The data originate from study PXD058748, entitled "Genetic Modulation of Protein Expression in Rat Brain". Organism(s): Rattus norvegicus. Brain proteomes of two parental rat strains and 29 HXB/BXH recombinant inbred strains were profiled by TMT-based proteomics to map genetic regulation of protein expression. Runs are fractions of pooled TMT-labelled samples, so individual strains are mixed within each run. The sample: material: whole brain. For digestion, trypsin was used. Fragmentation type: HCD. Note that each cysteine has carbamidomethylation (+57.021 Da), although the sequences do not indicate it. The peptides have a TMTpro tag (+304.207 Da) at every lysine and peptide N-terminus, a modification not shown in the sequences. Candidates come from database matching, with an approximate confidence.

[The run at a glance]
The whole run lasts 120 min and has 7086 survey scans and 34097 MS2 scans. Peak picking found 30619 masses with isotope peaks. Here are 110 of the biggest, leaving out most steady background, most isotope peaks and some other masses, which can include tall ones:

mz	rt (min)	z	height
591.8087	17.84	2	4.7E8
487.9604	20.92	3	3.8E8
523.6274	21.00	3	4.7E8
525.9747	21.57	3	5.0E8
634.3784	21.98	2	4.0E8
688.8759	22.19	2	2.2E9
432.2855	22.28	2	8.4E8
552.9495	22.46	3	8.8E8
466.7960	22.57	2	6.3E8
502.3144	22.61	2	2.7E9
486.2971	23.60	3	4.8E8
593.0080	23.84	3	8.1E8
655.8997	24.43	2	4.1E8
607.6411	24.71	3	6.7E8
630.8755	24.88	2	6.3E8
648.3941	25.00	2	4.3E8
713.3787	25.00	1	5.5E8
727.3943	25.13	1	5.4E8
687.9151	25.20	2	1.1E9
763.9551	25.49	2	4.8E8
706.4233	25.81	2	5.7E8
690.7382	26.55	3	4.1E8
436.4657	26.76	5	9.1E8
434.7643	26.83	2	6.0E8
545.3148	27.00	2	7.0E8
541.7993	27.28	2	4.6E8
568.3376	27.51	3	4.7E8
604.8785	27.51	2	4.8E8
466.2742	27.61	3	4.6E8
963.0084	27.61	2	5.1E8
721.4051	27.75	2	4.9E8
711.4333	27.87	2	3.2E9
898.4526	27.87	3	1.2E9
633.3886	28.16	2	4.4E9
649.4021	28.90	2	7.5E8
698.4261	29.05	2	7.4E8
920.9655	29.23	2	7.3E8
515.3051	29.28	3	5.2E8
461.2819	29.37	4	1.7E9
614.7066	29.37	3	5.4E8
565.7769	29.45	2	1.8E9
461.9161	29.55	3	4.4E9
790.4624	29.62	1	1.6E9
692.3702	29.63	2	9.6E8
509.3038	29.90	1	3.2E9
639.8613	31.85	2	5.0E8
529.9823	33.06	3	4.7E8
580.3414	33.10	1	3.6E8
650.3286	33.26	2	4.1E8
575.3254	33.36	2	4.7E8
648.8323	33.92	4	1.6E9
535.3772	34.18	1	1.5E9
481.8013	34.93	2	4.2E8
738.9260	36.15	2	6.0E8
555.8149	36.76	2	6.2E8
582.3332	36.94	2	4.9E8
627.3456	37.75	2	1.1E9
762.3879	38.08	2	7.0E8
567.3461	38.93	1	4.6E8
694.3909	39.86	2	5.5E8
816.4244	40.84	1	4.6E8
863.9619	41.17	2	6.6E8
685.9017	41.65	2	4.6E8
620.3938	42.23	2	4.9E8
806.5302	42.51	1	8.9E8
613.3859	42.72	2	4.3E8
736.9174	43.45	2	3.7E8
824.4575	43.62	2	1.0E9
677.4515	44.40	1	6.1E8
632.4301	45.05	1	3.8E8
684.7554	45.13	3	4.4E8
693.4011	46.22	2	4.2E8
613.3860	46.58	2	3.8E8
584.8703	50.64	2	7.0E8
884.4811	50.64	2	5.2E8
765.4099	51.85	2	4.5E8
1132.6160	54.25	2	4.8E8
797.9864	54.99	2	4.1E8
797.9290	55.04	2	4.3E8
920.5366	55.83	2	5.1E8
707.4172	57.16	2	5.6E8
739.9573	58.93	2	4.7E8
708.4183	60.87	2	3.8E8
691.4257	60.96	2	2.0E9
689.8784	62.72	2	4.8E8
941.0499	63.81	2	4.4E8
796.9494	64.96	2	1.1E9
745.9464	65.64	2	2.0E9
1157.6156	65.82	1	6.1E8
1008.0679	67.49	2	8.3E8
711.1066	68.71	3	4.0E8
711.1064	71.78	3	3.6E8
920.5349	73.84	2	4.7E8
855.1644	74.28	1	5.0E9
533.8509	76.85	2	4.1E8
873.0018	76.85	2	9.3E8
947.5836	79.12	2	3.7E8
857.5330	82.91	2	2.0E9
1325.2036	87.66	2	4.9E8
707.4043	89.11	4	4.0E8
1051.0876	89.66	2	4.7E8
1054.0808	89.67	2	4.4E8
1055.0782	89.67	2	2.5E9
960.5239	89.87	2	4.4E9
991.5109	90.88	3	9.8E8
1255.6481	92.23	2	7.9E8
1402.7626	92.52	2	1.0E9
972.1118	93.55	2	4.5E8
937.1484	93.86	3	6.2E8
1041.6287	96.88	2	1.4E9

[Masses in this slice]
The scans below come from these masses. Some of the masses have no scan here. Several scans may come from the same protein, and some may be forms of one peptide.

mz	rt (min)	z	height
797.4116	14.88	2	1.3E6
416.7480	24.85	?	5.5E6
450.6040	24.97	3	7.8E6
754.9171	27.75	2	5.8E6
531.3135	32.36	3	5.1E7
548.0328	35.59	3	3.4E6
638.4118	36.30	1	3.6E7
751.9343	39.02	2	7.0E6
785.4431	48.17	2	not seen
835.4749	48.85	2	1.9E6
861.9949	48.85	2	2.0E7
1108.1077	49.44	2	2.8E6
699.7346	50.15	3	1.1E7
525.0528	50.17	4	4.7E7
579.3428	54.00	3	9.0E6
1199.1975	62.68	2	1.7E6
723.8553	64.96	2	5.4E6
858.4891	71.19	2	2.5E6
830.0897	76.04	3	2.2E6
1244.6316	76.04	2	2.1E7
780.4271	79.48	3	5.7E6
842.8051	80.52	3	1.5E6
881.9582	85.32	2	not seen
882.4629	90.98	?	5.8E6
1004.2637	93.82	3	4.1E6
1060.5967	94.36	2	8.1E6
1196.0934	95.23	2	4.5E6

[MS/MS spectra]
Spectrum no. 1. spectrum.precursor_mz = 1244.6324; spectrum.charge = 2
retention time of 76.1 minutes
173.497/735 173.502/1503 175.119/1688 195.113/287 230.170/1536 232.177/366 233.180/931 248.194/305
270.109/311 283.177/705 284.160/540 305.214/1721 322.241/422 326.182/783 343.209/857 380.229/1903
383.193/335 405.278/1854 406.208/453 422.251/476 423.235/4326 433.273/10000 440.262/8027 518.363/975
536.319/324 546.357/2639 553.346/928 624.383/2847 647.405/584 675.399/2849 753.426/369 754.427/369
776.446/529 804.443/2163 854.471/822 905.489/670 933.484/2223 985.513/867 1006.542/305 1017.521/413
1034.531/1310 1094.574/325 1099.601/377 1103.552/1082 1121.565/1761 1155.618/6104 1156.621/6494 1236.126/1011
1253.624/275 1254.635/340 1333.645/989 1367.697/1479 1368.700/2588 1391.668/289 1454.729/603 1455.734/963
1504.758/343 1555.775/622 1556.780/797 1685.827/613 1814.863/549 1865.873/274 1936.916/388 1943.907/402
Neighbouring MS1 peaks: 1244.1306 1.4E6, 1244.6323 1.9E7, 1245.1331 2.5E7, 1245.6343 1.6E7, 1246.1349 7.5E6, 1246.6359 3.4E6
Putative peptide: QLEEETSPDGIMTEALPPAR - 0.99
From: NADH dehydrogenase [ubiquinone] 1 beta subcomplex subunit 9 (Ndufb9, B5DER0)
Ion assignments: 175.119 [y1], 195.113 [internal PP], 270.109 [internal PDG], 305.214 [intact tag], 326.182 [y3-NH3], 343.209 [y3], 383.193 [internal PDGI], 405.278 [a1], 422.251 [y4-H2O], 423.235 [y4-NH3], 433.273 [b1], 440.262 [y4], 518.363 [a2], 536.319 [y5-NH3], 546.357 [b2], 553.346 [y5], 624.383 [y6], 647.405 [a3], 675.399 [b3], 753.426 [y7], 776.446 [a4], 804.443 [b4], 854.471 [y8], 905.489 [a5], 933.484 [b5], 985.513 [y9], 1006.542 [a6], 1034.531 [b6], 1103.552 [b7-H2O], 1121.565 [b7], 1155.618 [y11], 1156.621 [y11 isotope], 1236.126 [parent-NH3^2+], 1253.624 [y12-NH3], 1254.635 [y12-NH3 isotope], 1333.645 [b9], 1367.697 [y13], 1454.729 [y14], 1455.734 [y14 isotope], 1555.775 [y15], 1556.780 [y15 isotope]

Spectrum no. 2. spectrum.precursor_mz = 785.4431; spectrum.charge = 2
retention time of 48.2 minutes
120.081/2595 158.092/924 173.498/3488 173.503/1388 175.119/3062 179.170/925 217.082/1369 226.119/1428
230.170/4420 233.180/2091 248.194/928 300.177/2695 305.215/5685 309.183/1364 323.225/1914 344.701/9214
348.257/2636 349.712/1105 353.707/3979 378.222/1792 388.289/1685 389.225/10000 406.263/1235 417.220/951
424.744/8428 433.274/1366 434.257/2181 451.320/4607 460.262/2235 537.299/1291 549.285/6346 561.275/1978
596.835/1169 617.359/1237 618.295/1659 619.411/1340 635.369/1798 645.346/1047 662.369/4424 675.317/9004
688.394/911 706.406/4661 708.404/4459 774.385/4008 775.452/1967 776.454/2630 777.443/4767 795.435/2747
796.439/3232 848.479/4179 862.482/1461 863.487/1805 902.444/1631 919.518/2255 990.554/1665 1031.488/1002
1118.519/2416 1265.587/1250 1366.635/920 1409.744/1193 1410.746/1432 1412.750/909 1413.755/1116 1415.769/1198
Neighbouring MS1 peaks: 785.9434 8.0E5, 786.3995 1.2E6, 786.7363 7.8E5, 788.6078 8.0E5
Putative peptide: EDLISPCK - 0.98
From: a variant or close relative of Rho-associated protein kinase 1 (Rock1, Q63644)
Ion assignments: 305.215 [intact tag], 406.263 [a1], 434.257 [b1], 451.320 [y1], 549.285 [b2], 662.369 [b3], 708.404 [y3], 775.452 [b4], 795.435 [y4], 862.482 [b5]

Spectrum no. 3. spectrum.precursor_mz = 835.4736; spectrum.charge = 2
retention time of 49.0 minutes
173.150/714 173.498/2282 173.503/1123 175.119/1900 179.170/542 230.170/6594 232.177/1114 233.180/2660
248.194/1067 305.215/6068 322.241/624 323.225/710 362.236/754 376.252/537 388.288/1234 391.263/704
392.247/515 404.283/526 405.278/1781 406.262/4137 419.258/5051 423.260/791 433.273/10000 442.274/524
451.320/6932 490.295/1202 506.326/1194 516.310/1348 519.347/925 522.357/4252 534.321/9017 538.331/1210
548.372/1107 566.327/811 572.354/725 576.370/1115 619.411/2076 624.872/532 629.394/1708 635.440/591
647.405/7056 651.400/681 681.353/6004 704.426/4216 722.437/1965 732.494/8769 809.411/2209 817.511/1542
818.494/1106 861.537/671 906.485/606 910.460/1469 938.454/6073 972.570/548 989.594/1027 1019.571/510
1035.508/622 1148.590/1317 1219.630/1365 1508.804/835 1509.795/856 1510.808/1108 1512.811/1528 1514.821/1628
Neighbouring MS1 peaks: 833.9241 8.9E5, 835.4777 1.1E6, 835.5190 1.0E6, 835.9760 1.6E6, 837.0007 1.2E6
Putative peptide: NFDQEPLAK - 0.99
From: Netrin receptor UNC5B (Unc5b, O08722)
Ion assignments: 305.215 [intact tag], 391.263 [a1], 419.258 [b1], 451.320 [y1], 522.357 [y2], 538.331 [a2], 566.327 [b2], 635.440 [y3], 681.353 [b3], 732.494 [y4], 809.411 [b4], 861.537 [y5], 910.460 [a5], 938.454 [b5], 972.570 [y6-NH3], 989.594 [y6], 1035.508 [b6], 1148.590 [b7], 1219.630 [b8]

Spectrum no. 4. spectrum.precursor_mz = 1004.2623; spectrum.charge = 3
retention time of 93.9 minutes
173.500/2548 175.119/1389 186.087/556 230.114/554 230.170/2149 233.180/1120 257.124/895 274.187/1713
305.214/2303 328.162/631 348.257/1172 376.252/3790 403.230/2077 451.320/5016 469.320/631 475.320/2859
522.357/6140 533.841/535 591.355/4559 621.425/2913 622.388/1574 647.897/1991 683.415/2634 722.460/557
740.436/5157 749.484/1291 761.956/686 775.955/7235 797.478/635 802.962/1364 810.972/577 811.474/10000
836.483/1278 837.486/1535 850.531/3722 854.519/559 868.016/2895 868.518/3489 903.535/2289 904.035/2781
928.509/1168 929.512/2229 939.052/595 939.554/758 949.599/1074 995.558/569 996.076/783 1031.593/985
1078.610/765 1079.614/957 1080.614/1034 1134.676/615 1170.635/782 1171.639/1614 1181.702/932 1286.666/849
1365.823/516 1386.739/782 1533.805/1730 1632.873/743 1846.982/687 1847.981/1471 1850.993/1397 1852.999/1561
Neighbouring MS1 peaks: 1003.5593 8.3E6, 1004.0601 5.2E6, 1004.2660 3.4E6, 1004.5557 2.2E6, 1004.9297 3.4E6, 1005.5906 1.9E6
Putative peptide: SKLEDIANAALAANAVTQVAK - 0.99
From: Sec1 family domain-containing protein 1 (Scfd1, Q62991)
Ion assignments: 186.087 [internal AN], 230.114 [internal TQ], 257.124 [internal ANA], 305.214 [intact tag], 328.162 [internal ANAA], 451.320 [y1], 469.320 [b3^2+], 522.357 [y2], 533.841 [b4^2+], 591.355 [b5^2+], 621.425 [y3], 647.897 [b6^2+], 683.415 [b7^2+], 740.436 [b8^2+], 749.484 [y4], 775.955 [b9^2+], 802.962 [b10-NH3^2+], 811.474 [b10^2+], 850.531 [y5], 868.016 [b11^2+], 868.518 [b11^2+ isotope], 903.535 [b12^2+], 904.035 [b12^2+ isotope], 939.052 [b13^2+], 939.554 [b13^2+ isotope], 949.599 [y6], 996.076 [b14^2+], 1031.593 [b15^2+], 1134.676 [y8], 1181.702 [b5], 1365.823 [b7]
Likely interfering peptide: AVFVDLEPTVIDEVR, charge 2, m/z 1003.56; its peaks: 175.119 [y1], 274.187 [y2], 403.230 [y3], 475.320 [b2], 622.388 [b3], 836.483 [b5], 928.509 [y8], 1078.610 [b7], 1170.635 [y10]

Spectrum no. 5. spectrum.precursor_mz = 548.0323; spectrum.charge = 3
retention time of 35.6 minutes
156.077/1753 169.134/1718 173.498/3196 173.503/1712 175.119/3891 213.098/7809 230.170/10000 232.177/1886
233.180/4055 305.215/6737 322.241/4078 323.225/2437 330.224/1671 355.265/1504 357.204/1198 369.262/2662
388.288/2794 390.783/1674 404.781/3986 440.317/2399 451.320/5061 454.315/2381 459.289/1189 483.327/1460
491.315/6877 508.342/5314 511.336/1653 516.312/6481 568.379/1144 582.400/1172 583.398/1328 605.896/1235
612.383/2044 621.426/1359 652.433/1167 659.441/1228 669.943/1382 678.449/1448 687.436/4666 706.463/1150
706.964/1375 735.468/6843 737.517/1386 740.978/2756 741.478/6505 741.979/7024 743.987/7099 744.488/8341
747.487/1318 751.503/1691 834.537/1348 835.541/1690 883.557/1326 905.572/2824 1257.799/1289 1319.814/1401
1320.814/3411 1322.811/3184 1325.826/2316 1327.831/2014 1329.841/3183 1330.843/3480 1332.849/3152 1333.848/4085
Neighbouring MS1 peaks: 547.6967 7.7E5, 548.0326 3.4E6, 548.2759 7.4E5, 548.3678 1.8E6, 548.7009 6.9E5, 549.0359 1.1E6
Putative peptide: KAVGGLGK - 0.99
From: Dermcidin (DCD, P81605, Homo sapiens), a common contaminant
Ion assignments: 305.215 [intact tag], 369.262 [b1^2+], 404.781 [b2^2+], 451.320 [y1], 454.315 [b3^2+], 491.315 [y2-NH3], 508.342 [y2], 511.336 [b5^2+], 621.426 [y3], 678.449 [y4], 735.468 [y5], 737.517 [b1], 834.537 [y6], 905.572 [y7]

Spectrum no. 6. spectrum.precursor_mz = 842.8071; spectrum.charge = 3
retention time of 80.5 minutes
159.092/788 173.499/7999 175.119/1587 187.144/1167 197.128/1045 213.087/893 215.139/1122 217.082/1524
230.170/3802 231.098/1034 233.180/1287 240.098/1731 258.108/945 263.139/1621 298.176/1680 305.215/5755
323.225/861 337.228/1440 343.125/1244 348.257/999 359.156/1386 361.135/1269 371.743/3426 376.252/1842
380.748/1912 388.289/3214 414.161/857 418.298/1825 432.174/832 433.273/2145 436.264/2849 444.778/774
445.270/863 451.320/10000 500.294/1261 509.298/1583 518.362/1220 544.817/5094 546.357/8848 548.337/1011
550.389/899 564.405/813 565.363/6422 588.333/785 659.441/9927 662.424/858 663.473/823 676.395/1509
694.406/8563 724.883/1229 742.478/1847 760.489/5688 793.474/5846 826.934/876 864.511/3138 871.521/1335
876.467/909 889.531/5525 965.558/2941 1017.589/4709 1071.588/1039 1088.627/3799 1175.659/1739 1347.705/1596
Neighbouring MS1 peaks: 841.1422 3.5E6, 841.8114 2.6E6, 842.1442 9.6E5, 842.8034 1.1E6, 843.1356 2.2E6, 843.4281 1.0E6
Putative peptide: AGLLTEQASGDTLTAVENK - 0.90
From: Vacuolar protein sorting-associated protein 33B (Vps33b, Q63616)
Ion assignments: 187.144 [internal LT-CO], 197.128 [internal LT-H2O], 213.087 [internal TE-H2O], 215.139 [internal LT], 217.082 [internal DT], 231.098 [internal TE], 240.098 [internal EQ-H2O], 258.108 [internal EQ], 305.215 [intact tag], 348.257 [a1], 359.156 [internal TEQ], 361.135 [internal SGDT], 376.252 [b1], 433.273 [b2], 451.320 [y1], 518.362 [a3], 546.357 [b3], 548.337 [y2-NH3], 565.363 [y2], 659.441 [b4], 676.395 [y3-H2O], 694.406 [y3], 742.478 [b5-H2O], 760.489 [b5], 793.474 [y4], 864.511 [y5], 871.521 [b6-H2O], 889.531 [b6], 965.558 [y6], 1017.589 [b7], 1088.627 [b8], 1175.659 [b9], 1347.705 [b11]

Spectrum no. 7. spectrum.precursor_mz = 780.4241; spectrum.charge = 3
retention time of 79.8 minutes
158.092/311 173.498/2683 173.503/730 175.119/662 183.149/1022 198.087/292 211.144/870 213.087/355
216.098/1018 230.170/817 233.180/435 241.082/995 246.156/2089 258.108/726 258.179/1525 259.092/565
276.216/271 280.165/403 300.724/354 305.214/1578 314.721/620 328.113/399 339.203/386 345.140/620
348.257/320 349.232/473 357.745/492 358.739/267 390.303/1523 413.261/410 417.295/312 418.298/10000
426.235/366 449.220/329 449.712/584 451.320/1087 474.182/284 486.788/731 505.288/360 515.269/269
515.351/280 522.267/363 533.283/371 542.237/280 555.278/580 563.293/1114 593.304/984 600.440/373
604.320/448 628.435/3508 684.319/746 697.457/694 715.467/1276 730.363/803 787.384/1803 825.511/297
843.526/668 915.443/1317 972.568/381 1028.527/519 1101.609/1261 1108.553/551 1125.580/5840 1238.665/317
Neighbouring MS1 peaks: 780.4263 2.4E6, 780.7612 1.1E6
Putative peptide: IPLSQEEIPLQGHAFEAR - 0.99
From: Methylcrotonoyl-CoA carboxylase subunit alpha, mitochondrial (Mccc1, Q5I0C3)
Ion assignments: 158.092 [y1-NH3], 175.119 [y1], 183.149 [internal PL-CO], 198.087 [internal SQ-H2O], 211.144 [internal PL], 216.098 [internal SQ], 241.082 [internal EE-H2O], 246.156 [y2], 258.108 [internal QE], 259.092 [internal EE], 305.214 [intact tag], 339.203 [internal PLQ], 345.140 [internal SQE], 390.303 [a1], 418.298 [b1], 426.235 [internal PLSQ], 449.220 [y8-H2O^2+], 449.712 [y8-NH3^2+], 474.182 [internal SQEE], 515.351 [b2], 522.267 [y4], 533.283 [internal PLQGH], 555.278 [internal PLSQE], 563.293 [y10^2+], 593.304 [y5], 600.440 [a3], 604.320 [internal PLQGHA], 628.435 [b3], 684.319 [internal PLSQEE], 697.457 [b4-H2O], 715.467 [b4], 730.363 [y6], 787.384 [y7], 825.511 [b5-H2O], 843.526 [b5], 915.443 [y8], 972.568 [b6], 1028.527 [y9], 1101.609 [b7], 1108.553 [y10-NH3], 1125.580 [y10], 1238.665 [y11]

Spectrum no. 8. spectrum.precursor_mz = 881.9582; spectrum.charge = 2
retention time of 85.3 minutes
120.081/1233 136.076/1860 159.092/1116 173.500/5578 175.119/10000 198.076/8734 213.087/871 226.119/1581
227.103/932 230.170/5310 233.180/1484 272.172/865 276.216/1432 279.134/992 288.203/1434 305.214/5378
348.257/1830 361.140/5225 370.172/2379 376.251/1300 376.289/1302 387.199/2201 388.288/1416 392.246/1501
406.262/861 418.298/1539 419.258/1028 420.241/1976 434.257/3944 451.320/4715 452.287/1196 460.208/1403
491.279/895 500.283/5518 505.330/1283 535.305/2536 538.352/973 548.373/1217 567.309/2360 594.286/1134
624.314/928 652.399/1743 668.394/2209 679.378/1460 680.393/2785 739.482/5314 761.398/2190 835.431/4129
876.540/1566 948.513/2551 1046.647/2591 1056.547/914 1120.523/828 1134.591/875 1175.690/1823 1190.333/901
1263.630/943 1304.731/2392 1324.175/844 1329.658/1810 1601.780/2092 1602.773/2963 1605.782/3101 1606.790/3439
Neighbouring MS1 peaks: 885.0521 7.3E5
Putative peptide: ECLQLWEIPDR - 0.99
From: Cap-specific mRNA (nucleoside-2'-O-)-methyltransferase 1 (Cmtr1, Q5U2Z5)
Ion assignments: 159.092 [imm(W)], 175.119 [y1], 305.214 [intact tag], 370.172 [y3-NH3], 387.199 [y3], 406.262 [a1], 434.257 [b1], 500.283 [y4], 594.286 [b2], 679.378 [a3], 835.431 [b4], 948.513 [b5], 1056.547 [y8], 1134.591 [b6], 1263.630 [b7], 1329.658 [y10]

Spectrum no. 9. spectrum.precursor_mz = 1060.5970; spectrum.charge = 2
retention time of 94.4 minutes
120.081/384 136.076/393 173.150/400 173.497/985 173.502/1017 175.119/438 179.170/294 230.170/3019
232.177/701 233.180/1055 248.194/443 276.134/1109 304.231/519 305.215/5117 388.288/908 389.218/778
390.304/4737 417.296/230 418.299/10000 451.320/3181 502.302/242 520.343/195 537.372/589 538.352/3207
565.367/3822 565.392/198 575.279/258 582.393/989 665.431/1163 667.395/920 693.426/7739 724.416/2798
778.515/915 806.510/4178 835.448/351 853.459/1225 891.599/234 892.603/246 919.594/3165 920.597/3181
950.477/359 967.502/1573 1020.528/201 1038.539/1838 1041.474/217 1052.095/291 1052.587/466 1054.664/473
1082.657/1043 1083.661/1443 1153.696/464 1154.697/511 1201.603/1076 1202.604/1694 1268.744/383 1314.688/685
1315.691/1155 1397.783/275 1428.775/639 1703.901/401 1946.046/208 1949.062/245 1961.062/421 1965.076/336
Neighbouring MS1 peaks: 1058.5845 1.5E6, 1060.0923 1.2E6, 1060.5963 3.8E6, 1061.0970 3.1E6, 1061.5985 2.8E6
Putative peptide: IFQILYANEGESK - 0.99
From: Rho-associated protein kinase 2 (Rock2, Q62868)
Ion assignments: 120.081 [imm(F)], 136.076 [imm(Y)], 276.134 [internal FQ], 305.215 [intact tag], 389.218 [internal FQI], 390.304 [a1], 418.299 [b1], 451.320 [y1], 502.302 [internal FQIL], 520.343 [y2-H2O], 537.372 [a2], 538.352 [y2], 565.367 [b2], 665.431 [a3], 667.395 [y3], 693.426 [b3], 724.416 [y4], 778.515 [a4], 806.510 [b4], 835.448 [y5-H2O], 853.459 [y5], 891.599 [a5], 892.603 [a5 isotope], 919.594 [b5], 920.597 [b5 isotope], 950.477 [y6-NH3], 967.502 [y6], 1020.528 [y7-H2O], 1038.539 [y7], 1052.095 [parent-NH3^2+], 1054.664 [a6], 1082.657 [b6], 1153.696 [b7], 1154.697 [b7 isotope], 1201.603 [y8], 1314.688 [y9]

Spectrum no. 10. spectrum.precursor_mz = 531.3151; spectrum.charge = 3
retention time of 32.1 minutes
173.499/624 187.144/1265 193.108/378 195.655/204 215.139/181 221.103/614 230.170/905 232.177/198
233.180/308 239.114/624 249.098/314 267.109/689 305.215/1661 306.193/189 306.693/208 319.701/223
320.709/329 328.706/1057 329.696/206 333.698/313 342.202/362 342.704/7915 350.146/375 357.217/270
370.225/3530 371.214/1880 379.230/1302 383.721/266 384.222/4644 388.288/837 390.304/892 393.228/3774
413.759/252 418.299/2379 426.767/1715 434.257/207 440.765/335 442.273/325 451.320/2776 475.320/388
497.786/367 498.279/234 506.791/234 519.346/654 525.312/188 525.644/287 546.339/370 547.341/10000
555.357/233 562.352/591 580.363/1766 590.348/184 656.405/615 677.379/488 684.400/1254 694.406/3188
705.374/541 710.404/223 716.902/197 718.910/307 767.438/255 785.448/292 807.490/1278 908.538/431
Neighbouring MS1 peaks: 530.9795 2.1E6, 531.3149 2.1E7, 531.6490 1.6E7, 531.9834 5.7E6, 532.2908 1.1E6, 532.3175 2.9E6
Putative peptide: LEHTLENK - 0.60; else LEHLTNEK - 0.15
Ion assignments, assuming the first: 187.144 [internal TL-CO], 215.139 [internal TL], 221.103 [internal HT-H2O], 239.114 [internal HT], 249.098 [internal EH-H2O], 267.109 [internal EH], 305.215 [intact tag], 333.698 [b3-H2O^2+], 342.704 [b3^2+], 384.222 [b4-H2O^2+], 390.304 [a1], 393.228 [b4^2+], 418.299 [b1], 440.765 [b5-H2O^2+], 451.320 [y1], 519.346 [a2], 525.312 [parent-H2O^3+], 525.644 [parent-NH3^3+], 547.341 [b2], 656.405 [a3], 677.379 [y3-NH3], 684.400 [b3], 694.406 [y3], 767.438 [b4-H2O], 785.448 [b4], 807.490 [y4], 908.538 [y5]

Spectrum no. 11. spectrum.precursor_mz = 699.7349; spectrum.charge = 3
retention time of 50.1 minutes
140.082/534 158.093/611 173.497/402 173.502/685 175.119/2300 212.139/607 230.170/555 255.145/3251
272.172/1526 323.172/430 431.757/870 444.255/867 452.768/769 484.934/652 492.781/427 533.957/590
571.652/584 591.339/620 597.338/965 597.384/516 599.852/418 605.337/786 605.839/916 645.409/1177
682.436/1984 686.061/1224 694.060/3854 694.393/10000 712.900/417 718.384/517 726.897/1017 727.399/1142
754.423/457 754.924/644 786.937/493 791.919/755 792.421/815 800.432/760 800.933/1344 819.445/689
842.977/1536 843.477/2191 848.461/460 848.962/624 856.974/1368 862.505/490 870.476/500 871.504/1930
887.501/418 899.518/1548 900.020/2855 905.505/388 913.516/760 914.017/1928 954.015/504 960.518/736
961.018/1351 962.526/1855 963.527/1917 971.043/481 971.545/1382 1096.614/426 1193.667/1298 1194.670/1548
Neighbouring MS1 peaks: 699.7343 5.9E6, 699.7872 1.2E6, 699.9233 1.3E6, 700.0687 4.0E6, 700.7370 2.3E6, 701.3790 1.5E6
Putative peptide: RESARPPQPEFLLPR - 0.99
From: Caytaxin (Atcay, Q1M168)
Ion assignments: 158.093 [y1-NH3], 175.119 [y1], 255.145 [y2-NH3], 272.172 [y2], 323.172 [internal PPQ], 444.255 [b5-NH3^2+], 452.768 [b5^2+], 492.781 [b6-NH3^2+], 597.338 [y10^2+], 605.337 [b8-NH3^2+], 605.839 [b8-NH3^2+ isotope], 645.409 [y5], 694.060 [parent-NH3^3+], 718.384 [b10-NH3^2+], 726.897 [b10^2+], 727.399 [b10^2+ isotope], 754.423 [y13^2+], 754.924 [y13^2+ isotope], 791.919 [b11-NH3^2+], 792.421 [b11-NH3^2+ isotope], 800.432 [b11^2+], 800.933 [b11^2+ isotope], 848.461 [b12-NH3^2+], 848.962 [b12-NH3^2+ isotope], 856.974 [b12^2+], 871.504 [y7], 887.501 [b5-NH3], 913.516 [b13^2+], 1096.614 [y9], 1193.667 [y10], 1194.670 [y10 isotope]

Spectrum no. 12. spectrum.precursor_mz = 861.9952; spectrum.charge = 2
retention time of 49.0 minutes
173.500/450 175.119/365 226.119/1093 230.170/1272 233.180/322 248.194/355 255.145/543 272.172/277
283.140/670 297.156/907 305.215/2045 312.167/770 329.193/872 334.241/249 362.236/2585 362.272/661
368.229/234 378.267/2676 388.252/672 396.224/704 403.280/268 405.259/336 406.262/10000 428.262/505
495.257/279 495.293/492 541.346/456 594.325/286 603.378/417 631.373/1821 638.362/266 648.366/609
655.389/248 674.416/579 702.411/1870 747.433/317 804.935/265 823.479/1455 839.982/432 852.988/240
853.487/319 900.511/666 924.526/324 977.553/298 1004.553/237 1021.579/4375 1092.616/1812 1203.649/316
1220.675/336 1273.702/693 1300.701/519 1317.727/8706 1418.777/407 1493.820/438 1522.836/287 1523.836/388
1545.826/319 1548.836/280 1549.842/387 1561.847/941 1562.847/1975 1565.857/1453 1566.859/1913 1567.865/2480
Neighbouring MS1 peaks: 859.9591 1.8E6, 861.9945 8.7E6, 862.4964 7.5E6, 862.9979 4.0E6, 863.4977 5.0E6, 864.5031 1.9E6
Putative peptide: TPQAPTPANLVGPR - 0.99
From: Serine/arginine repetitive matrix 2 (Srrm2, A0A8I6A2Y2)
Ion assignments: 175.119 [y1], 226.119 [internal PQ], 255.145 [y2-NH3], 272.172 [y2], 283.140 [internal PAN], 297.156 [internal PQA], 305.215 [intact tag], 312.167 [y3-NH3], 329.193 [y3], 378.267 [a1], 396.224 [internal PANL], 406.262 [b1], 428.262 [y4], 495.257 [internal PQAPT], 495.293 [internal PANLV], 541.346 [y5], 594.325 [internal PTPANL], 603.378 [a3], 631.373 [b3], 638.362 [y6-NH3], 655.389 [y6], 674.416 [a4], 702.411 [b4], 823.479 [y8], 852.988 [parent-H2O^2+], 853.487 [parent-NH3^2+], 900.511 [b6], 924.526 [y9], 1004.553 [y10-NH3], 1021.579 [y10], 1092.616 [y11], 1203.649 [y12-NH3], 1220.675 [y12], 1300.701 [y13-NH3], 1317.727 [y13]

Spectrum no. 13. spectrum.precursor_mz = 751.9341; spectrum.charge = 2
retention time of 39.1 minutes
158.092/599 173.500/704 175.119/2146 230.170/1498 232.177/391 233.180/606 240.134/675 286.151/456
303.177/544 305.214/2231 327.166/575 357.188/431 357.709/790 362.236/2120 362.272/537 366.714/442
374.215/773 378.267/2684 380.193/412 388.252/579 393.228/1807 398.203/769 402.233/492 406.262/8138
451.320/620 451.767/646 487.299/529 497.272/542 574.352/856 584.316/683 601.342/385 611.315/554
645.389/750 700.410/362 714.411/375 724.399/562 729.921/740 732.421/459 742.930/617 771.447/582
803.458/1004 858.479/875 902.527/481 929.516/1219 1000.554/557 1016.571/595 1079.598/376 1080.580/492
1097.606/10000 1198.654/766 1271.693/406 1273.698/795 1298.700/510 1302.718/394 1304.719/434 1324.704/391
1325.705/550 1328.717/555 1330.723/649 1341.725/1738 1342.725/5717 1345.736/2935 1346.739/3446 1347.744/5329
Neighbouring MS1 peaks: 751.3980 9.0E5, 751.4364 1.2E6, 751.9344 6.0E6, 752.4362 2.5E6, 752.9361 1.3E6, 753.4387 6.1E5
Putative peptide: TPAASAVNLAGAR - 0.99
From: Serine/arginine repetitive matrix 2 (Srrm2, A0A8I6A2Y2)
Ion assignments: 158.092 [y1-NH3], 175.119 [y1], 240.134 [internal PAA], 286.151 [y3-NH3], 303.177 [y3], 305.214 [intact tag], 327.166 [internal PAAS], 357.188 [y4-NH3], 374.215 [y4], 378.267 [a1], 398.203 [internal PAASA], 406.262 [b1], 487.299 [y5], 497.272 [internal PAASAV], 574.352 [b3], 584.316 [y6-NH3], 601.342 [y6], 645.389 [b4], 700.410 [y7], 714.411 [b5-H2O], 732.421 [b5], 742.930 [parent-H2O^2+], 771.447 [y8], 803.458 [b6], 858.479 [y9], 902.527 [b7], 929.516 [y10], 1000.554 [y11], 1016.571 [b8], 1079.598 [y12-H2O], 1080.580 [y12-NH3], 1097.606 [y12]

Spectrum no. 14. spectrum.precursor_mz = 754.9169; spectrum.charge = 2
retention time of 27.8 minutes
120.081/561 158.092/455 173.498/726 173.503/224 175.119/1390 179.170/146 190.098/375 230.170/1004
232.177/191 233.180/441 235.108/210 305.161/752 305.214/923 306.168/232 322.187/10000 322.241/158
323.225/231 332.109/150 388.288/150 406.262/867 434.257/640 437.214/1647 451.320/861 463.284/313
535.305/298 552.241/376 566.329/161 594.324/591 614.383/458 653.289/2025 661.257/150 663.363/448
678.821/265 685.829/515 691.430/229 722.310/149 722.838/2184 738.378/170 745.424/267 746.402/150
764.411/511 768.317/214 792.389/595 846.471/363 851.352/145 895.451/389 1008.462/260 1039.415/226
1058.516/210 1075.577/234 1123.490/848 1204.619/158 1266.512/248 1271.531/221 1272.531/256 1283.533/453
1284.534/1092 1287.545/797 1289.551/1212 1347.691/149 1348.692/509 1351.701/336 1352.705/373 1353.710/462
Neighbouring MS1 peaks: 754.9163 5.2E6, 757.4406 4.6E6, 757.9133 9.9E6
Putative peptide: ETQTMYK - 0.90
From: GRAM domain containing 1B (Gramd1b, A0ABK0LIC7)
Ion assignments: 305.214 [intact tag], 406.262 [a1], 434.257 [b1], 451.320 [y1], 535.305 [b2], 614.383 [y2], 663.363 [b3], 745.424 [y3], 746.402 [parent-NH3^2+], 764.411 [b4], 846.471 [y4], 895.451 [b5], 1058.516 [b6], 1075.577 [y6]

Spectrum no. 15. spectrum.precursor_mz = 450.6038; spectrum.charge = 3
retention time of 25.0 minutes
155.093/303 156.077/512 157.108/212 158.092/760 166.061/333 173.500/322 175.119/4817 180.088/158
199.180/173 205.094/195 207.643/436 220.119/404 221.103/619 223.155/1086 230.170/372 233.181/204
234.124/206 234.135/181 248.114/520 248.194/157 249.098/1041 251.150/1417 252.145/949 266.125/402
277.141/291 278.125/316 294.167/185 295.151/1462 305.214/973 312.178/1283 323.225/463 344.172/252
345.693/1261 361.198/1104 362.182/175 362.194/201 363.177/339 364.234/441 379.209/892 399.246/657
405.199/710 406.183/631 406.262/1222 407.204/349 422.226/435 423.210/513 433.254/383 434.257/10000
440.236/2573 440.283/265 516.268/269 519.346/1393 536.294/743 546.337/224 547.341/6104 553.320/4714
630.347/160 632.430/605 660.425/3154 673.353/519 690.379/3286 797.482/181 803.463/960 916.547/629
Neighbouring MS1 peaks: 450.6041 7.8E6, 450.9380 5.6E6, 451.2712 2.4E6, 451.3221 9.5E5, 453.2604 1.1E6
Putative peptide: EIIHLQHR - 0.99
From: Ninjurin-2 (Ninj2, Q9JHE8)
Ion assignments: 157.108 [y1-H2O], 158.092 [y1-NH3], 175.119 [y1], 223.155 [internal IH-CO], 251.150 [internal IH], 266.125 [internal QH], 294.167 [y2-H2O], 295.151 [y2-NH3], 305.214 [intact tag], 312.178 [y2], 345.693 [y5^2+], 364.234 [internal IIH], 379.209 [internal HLQ], 399.246 [b4^2+], 406.262 [a1], 422.226 [y3-H2O], 423.210 [y3-NH3], 434.257 [b1], 440.236 [y3], 516.268 [internal HLQH], 519.346 [a2], 536.294 [y4-NH3], 547.341 [b2], 553.320 [y4], 632.430 [a3], 660.425 [b3], 673.353 [y5-NH3], 690.379 [y5], 797.482 [b4], 803.463 [y6], 916.547 [y7]

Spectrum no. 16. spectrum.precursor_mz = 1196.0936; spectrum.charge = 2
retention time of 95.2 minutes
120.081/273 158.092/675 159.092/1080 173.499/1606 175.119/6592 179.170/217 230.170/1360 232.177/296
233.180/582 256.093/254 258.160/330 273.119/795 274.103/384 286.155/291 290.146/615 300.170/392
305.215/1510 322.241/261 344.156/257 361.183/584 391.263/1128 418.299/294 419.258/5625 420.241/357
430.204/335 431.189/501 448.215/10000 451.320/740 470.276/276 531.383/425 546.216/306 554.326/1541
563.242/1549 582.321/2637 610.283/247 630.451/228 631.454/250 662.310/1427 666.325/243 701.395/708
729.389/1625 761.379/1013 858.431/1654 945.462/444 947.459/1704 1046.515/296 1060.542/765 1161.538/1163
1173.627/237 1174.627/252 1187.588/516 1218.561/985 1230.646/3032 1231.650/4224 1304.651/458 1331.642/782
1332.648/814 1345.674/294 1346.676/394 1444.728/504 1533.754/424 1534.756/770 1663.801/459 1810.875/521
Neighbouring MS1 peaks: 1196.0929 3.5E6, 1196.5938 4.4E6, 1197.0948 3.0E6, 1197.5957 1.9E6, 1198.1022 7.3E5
Putative peptide: NYFESTDGLIWVVDSADR - 0.99
From: ADP-ribosylation factor-like protein 2 (Arl2, O08697)
Ion assignments: 120.081 [imm(F)], 158.092 [y1-NH3], 159.092 [imm(W)], 175.119 [y1], 256.093 [internal TDG-H2O], 258.160 [internal WV-CO], 273.119 [y2-NH3], 274.103 [internal TDG], 286.155 [internal WV], 290.146 [y2], 300.170 [internal IW], 305.215 [intact tag], 344.156 [y3-NH3], 361.183 [y3], 391.263 [a1], 419.258 [b1], 430.204 [y4-H2O], 431.189 [y4-NH3], 448.215 [y4], 470.276 [internal GLIW], 546.216 [y5-NH3], 554.326 [a2], 563.242 [y5], 582.321 [b2], 662.310 [y6], 701.395 [a3], 729.389 [b3], 761.379 [y7], 858.431 [b4], 945.462 [b5], 947.459 [y8], 1046.515 [b6], 1060.542 [y9], 1161.538 [b7], 1173.627 [y10], 1174.627 [y10 isotope], 1187.588 [parent-NH3^2+], 1218.561 [b8], 1230.646 [y11], 1231.650 [y11 isotope], 1331.642 [b9], 1332.648 [b9 isotope], 1345.674 [y12], 1346.676 [y12 isotope], 1444.728 [b10], 1533.754 [y14], 1534.756 [y14 isotope]

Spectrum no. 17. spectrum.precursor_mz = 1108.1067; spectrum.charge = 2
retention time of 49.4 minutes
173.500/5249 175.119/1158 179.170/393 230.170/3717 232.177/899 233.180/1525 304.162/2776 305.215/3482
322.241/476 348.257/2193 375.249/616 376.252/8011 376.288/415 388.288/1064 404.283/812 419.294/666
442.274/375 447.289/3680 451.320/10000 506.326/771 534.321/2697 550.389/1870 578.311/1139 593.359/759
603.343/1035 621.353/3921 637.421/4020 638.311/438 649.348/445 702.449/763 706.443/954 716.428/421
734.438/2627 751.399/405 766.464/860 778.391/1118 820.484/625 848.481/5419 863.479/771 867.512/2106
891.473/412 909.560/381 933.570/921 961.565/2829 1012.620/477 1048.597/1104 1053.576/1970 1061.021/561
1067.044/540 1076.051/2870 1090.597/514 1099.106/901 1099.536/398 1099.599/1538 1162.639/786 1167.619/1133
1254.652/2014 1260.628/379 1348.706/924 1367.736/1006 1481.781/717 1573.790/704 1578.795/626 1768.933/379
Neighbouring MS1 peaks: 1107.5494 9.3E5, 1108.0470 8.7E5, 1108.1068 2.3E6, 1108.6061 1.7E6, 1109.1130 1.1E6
Putative peptide: AASSLNLSNGETESVK - 0.99
From: non-specific serine/threonine protein kinase (Map4k4, A0A0G2K7W4)
Ion assignments: 305.215 [intact tag], 348.257 [a1], 376.252 [b1], 419.294 [a2], 447.289 [b2], 451.320 [y1], 506.326 [a3], 534.321 [b3], 550.389 [y2], 593.359 [a4], 603.343 [b4-H2O], 621.353 [b4], 637.421 [y3], 706.443 [a5], 716.428 [b5-H2O], 734.438 [b5], 766.464 [y4], 820.484 [a6], 848.481 [b6], 867.512 [y5], 933.570 [a7], 961.565 [b7], 1048.597 [b8], 1053.576 [y7], 1099.106 [parent-H2O^2+], 1099.599 [parent-NH3^2+], 1162.639 [b9], 1167.619 [y8], 1254.652 [y9], 1348.706 [b11], 1367.736 [y10], 1481.781 [y11], 1578.795 [b13], 1768.933 [y14]

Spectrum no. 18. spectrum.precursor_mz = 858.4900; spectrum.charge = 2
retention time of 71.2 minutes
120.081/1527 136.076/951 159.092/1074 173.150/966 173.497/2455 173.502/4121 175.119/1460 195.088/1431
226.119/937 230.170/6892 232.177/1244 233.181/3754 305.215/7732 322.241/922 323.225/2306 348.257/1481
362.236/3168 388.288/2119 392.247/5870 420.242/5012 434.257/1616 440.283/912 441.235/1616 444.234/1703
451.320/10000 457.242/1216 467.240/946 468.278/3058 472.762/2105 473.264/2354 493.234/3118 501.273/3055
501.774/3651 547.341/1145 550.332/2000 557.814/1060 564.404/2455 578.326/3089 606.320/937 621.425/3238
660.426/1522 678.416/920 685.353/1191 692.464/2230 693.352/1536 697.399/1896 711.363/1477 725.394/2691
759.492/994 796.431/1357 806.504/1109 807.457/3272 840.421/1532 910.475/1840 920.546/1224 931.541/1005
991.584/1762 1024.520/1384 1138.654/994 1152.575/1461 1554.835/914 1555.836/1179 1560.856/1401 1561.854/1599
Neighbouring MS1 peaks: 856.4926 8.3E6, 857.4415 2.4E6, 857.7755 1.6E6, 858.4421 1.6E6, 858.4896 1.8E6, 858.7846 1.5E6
Putative peptide: SWFANNAGLK - 0.99
From: BCAS3 microtubule associated cell migration factor (Bcas3, A0A8I6GK77)
Ion assignments: 120.081 [imm(F)], 159.092 [imm(W)], 305.215 [intact tag], 392.247 [b1], 451.320 [y1], 550.332 [a2], 564.404 [y2], 578.326 [b2], 621.425 [y3], 692.464 [y4], 697.399 [a3], 725.394 [b3], 796.431 [b4], 806.504 [y5], 910.475 [b5], 920.546 [y6], 991.584 [y7], 1024.520 [b6], 1138.654 [y8], 1152.575 [b8]

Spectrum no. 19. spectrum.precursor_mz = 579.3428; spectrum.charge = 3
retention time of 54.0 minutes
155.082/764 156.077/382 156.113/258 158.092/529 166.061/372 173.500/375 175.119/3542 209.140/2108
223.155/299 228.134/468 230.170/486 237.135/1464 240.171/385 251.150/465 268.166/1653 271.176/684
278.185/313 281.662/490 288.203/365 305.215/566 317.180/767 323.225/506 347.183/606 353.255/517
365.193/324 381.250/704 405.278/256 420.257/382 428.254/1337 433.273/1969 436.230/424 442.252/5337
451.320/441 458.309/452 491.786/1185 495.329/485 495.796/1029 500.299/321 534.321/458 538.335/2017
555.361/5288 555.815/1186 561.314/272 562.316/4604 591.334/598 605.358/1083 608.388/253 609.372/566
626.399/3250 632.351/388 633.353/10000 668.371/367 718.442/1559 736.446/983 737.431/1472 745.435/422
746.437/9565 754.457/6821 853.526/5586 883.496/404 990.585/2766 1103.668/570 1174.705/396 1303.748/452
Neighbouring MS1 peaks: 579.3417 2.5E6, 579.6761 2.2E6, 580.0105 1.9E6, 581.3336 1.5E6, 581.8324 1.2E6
Putative peptide: QEAIHVQAPGLLR - 0.99
From: Myotubularin-related protein 12 (Mtmr12, Q5FVM6)
Ion assignments: 155.082 [internal PG], 158.092 [y1-NH3], 175.119 [y1], 209.140 [internal HV-CO], 223.155 [internal IH-CO], 228.134 [internal VQ], 237.135 [internal HV], 251.150 [internal IH], 268.166 [internal PGL], 271.176 [y2-NH3], 278.185 [y5^2+], 288.203 [y2], 305.215 [intact tag], 365.193 [internal HVQ], 381.250 [internal PGLL], 405.278 [a1], 433.273 [b1], 436.230 [internal HVQA], 442.252 [b5^2+], 458.309 [y4], 491.786 [b6^2+], 495.796 [y9^2+], 534.321 [a2], 538.335 [y5-NH3], 555.361 [y5], 555.815 [b7^2+], 562.316 [b2], 591.334 [b8^2+], 605.358 [a3], 609.372 [y6-NH3], 626.399 [y6], 633.353 [b3], 668.371 [b10^2+], 718.442 [a4], 737.431 [y7-NH3], 746.437 [b4], 754.457 [y7], 853.526 [y8], 883.496 [b5], 990.585 [y9], 1103.668 [y10], 1174.705 [y11], 1303.748 [y12]

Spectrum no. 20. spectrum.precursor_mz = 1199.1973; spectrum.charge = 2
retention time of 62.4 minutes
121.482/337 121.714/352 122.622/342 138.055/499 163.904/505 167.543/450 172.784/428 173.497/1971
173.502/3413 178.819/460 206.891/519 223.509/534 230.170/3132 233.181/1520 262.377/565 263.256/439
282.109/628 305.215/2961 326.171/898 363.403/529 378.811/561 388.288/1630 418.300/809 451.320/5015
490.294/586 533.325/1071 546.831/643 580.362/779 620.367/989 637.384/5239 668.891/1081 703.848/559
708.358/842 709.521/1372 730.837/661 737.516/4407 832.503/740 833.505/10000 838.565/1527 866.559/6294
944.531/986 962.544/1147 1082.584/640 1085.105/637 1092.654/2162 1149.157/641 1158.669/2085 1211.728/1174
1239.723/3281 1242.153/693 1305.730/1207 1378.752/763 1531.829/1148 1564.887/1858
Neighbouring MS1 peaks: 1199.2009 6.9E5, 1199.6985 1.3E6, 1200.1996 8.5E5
Putative peptide: KEPEFPVEPVGEK - 0.99
From: Rho-associated protein kinase 2 (Rock2, Q62868)
Ion assignments: 305.215 [intact tag], 326.171 [internal PVE], 451.320 [y1], 580.362 [y2], 637.384 [y3], 668.891 [b6^2+], 709.521 [a1], 737.516 [b1], 833.505 [y5], 838.565 [a2], 866.559 [b2], 944.531 [y6-H2O], 962.544 [y6], 1092.654 [b4], 1158.669 [y8], 1211.728 [a5], 1239.723 [b5], 1305.730 [y9], 1531.829 [y11], 1564.887 [b8]

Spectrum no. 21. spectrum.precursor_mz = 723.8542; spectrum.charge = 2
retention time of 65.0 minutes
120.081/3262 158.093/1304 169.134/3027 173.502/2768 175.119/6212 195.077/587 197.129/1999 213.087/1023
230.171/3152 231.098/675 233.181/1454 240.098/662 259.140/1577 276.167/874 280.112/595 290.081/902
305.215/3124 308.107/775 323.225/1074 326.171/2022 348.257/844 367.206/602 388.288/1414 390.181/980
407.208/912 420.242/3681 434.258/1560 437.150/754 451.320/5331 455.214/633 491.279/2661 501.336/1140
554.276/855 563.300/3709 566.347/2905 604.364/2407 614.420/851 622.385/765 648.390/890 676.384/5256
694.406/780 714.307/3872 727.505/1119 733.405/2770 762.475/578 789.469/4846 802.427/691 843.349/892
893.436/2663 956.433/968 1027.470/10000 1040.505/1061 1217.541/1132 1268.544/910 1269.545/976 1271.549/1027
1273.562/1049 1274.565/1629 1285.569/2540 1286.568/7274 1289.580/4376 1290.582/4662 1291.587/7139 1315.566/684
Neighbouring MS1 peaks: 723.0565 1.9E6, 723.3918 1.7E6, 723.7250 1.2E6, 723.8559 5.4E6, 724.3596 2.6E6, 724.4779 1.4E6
Putative peptide: DAIECFMTR - 0.99
From: Alpha/beta hydrolase domain-containing protein 17B (Abhd17b, Q6AY17)
Ion assignments: 120.081 [imm(F)], 158.093 [y1-NH3], 175.119 [y1], 259.140 [y2-NH3], 276.167 [y2], 305.215 [intact tag], 390.181 [y3-NH3], 407.208 [y3], 420.242 [b1], 437.150 [internal ECF], 491.279 [b2], 554.276 [y4], 604.364 [b3], 714.307 [y5], 733.405 [b4], 843.349 [y6], 893.436 [b5], 956.433 [y7], 1027.470 [y8], 1040.505 [b6]

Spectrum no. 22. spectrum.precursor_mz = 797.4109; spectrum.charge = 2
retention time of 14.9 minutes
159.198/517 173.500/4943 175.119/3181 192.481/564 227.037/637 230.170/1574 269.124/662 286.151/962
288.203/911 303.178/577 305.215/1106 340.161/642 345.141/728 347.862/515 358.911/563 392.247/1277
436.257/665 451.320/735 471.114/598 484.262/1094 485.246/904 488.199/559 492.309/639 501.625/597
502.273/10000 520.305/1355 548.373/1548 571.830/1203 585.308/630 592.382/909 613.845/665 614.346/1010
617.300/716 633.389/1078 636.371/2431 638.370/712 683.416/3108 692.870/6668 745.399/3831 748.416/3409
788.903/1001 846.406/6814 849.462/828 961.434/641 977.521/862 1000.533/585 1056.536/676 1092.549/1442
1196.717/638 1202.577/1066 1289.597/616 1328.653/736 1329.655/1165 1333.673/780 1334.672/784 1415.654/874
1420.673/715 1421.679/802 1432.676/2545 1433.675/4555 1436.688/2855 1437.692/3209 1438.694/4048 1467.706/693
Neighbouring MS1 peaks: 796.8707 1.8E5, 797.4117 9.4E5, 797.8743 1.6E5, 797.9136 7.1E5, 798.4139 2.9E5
Putative peptide: SQLDTQDQAQR - 0.99
From: Probable arginine--tRNA ligase, mitochondrial (Rars2, B0BNA3)
Ion assignments: 175.119 [y1], 286.151 [y2-NH3], 303.178 [y2], 305.215 [intact tag], 345.141 [internal DTQ], 392.247 [b1], 484.262 [y4-H2O], 485.246 [y4-NH3], 492.309 [a2], 502.273 [y4], 520.305 [b2], 617.300 [y5], 633.389 [b3], 748.416 [b4], 788.903 [parent-NH3^2+], 846.406 [y7], 849.462 [b5], 961.434 [y8], 977.521 [b6], 1092.549 [b7], 1202.577 [y10]

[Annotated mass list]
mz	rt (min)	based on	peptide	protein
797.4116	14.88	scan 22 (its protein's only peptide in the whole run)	SQLDTQDQAQR	Rars2 (rests on one peptide)
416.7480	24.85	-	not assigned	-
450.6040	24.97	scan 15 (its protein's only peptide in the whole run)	EIIHLQHR	Ninj2 (rests on one peptide)
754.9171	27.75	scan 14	ETQTMYK	Gramd1b
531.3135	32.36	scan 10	LEHTLENK (uncertain)	-
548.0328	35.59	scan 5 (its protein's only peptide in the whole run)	KAVGGLGK	DCD of Homo sapiens, a contaminant (rests on one peptide)
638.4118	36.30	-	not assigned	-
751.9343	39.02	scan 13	TPAASAVNLAGAR	Srrm2
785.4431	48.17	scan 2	EDLISPCK	a variant or close relative of Rock1
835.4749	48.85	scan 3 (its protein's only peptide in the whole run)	NFDQEPLAK	Unc5b (rests on one peptide)
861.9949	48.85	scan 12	TPQAPTPANLVGPR	Srrm2
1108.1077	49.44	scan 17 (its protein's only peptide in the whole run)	AASSLNLSNGETESVK	Map4k4 (rests on one peptide)
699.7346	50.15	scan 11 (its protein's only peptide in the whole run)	RESARPPQPEFLLPR	Atcay (rests on one peptide)
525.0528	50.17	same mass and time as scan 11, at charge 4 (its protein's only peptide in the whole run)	RESARPPQPEFLLPR	Atcay (rests on one peptide)
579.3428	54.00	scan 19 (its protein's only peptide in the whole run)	QEAIHVQAPGLLR	Mtmr12 (rests on one peptide)
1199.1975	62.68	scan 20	KEPEFPVEPVGEK	Rock2
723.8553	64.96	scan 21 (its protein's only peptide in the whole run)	DAIECFMTR	Abhd17b (rests on one peptide)
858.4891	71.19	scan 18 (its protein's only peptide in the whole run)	SWFANNAGLK	Bcas3 (rests on one peptide)
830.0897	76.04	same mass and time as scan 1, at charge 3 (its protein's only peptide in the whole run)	QLEEETSPDGIMTEALPPAR	Ndufb9 (rests on one peptide)
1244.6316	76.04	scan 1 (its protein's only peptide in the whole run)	QLEEETSPDGIMTEALPPAR	Ndufb9 (rests on one peptide)
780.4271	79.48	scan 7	IPLSQEEIPLQGHAFEAR	Mccc1
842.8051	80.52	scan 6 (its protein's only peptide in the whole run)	AGLLTEQASGDTLTAVENK	Vps33b (rests on one peptide)
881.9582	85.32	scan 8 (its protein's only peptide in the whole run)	ECLQLWEIPDR	Cmtr1 (rests on one peptide)
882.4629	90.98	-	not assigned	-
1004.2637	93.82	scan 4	SKLEDIANAALAANAVTQVAK	Scfd1
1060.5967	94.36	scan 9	IFQILYANEGESK	Rock2
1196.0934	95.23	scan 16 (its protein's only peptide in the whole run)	NYFESTDGLIWVVDSADR	Arl2 (rests on one peptide)

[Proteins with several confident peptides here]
- Scans 9 and 20: 2 peptides of Rho-associated protein kinase 2 (Rock2, Q62868). These scans cover residues 1227-1252 of its 1388 residues.
- Scans 12 and 13: 2 peptides of Serine/arginine repetitive matrix 2 (Srrm2, A0A8I6A2Y2). These scans cover residues 2245-2257 and 2285-2298 of its 2707 residues.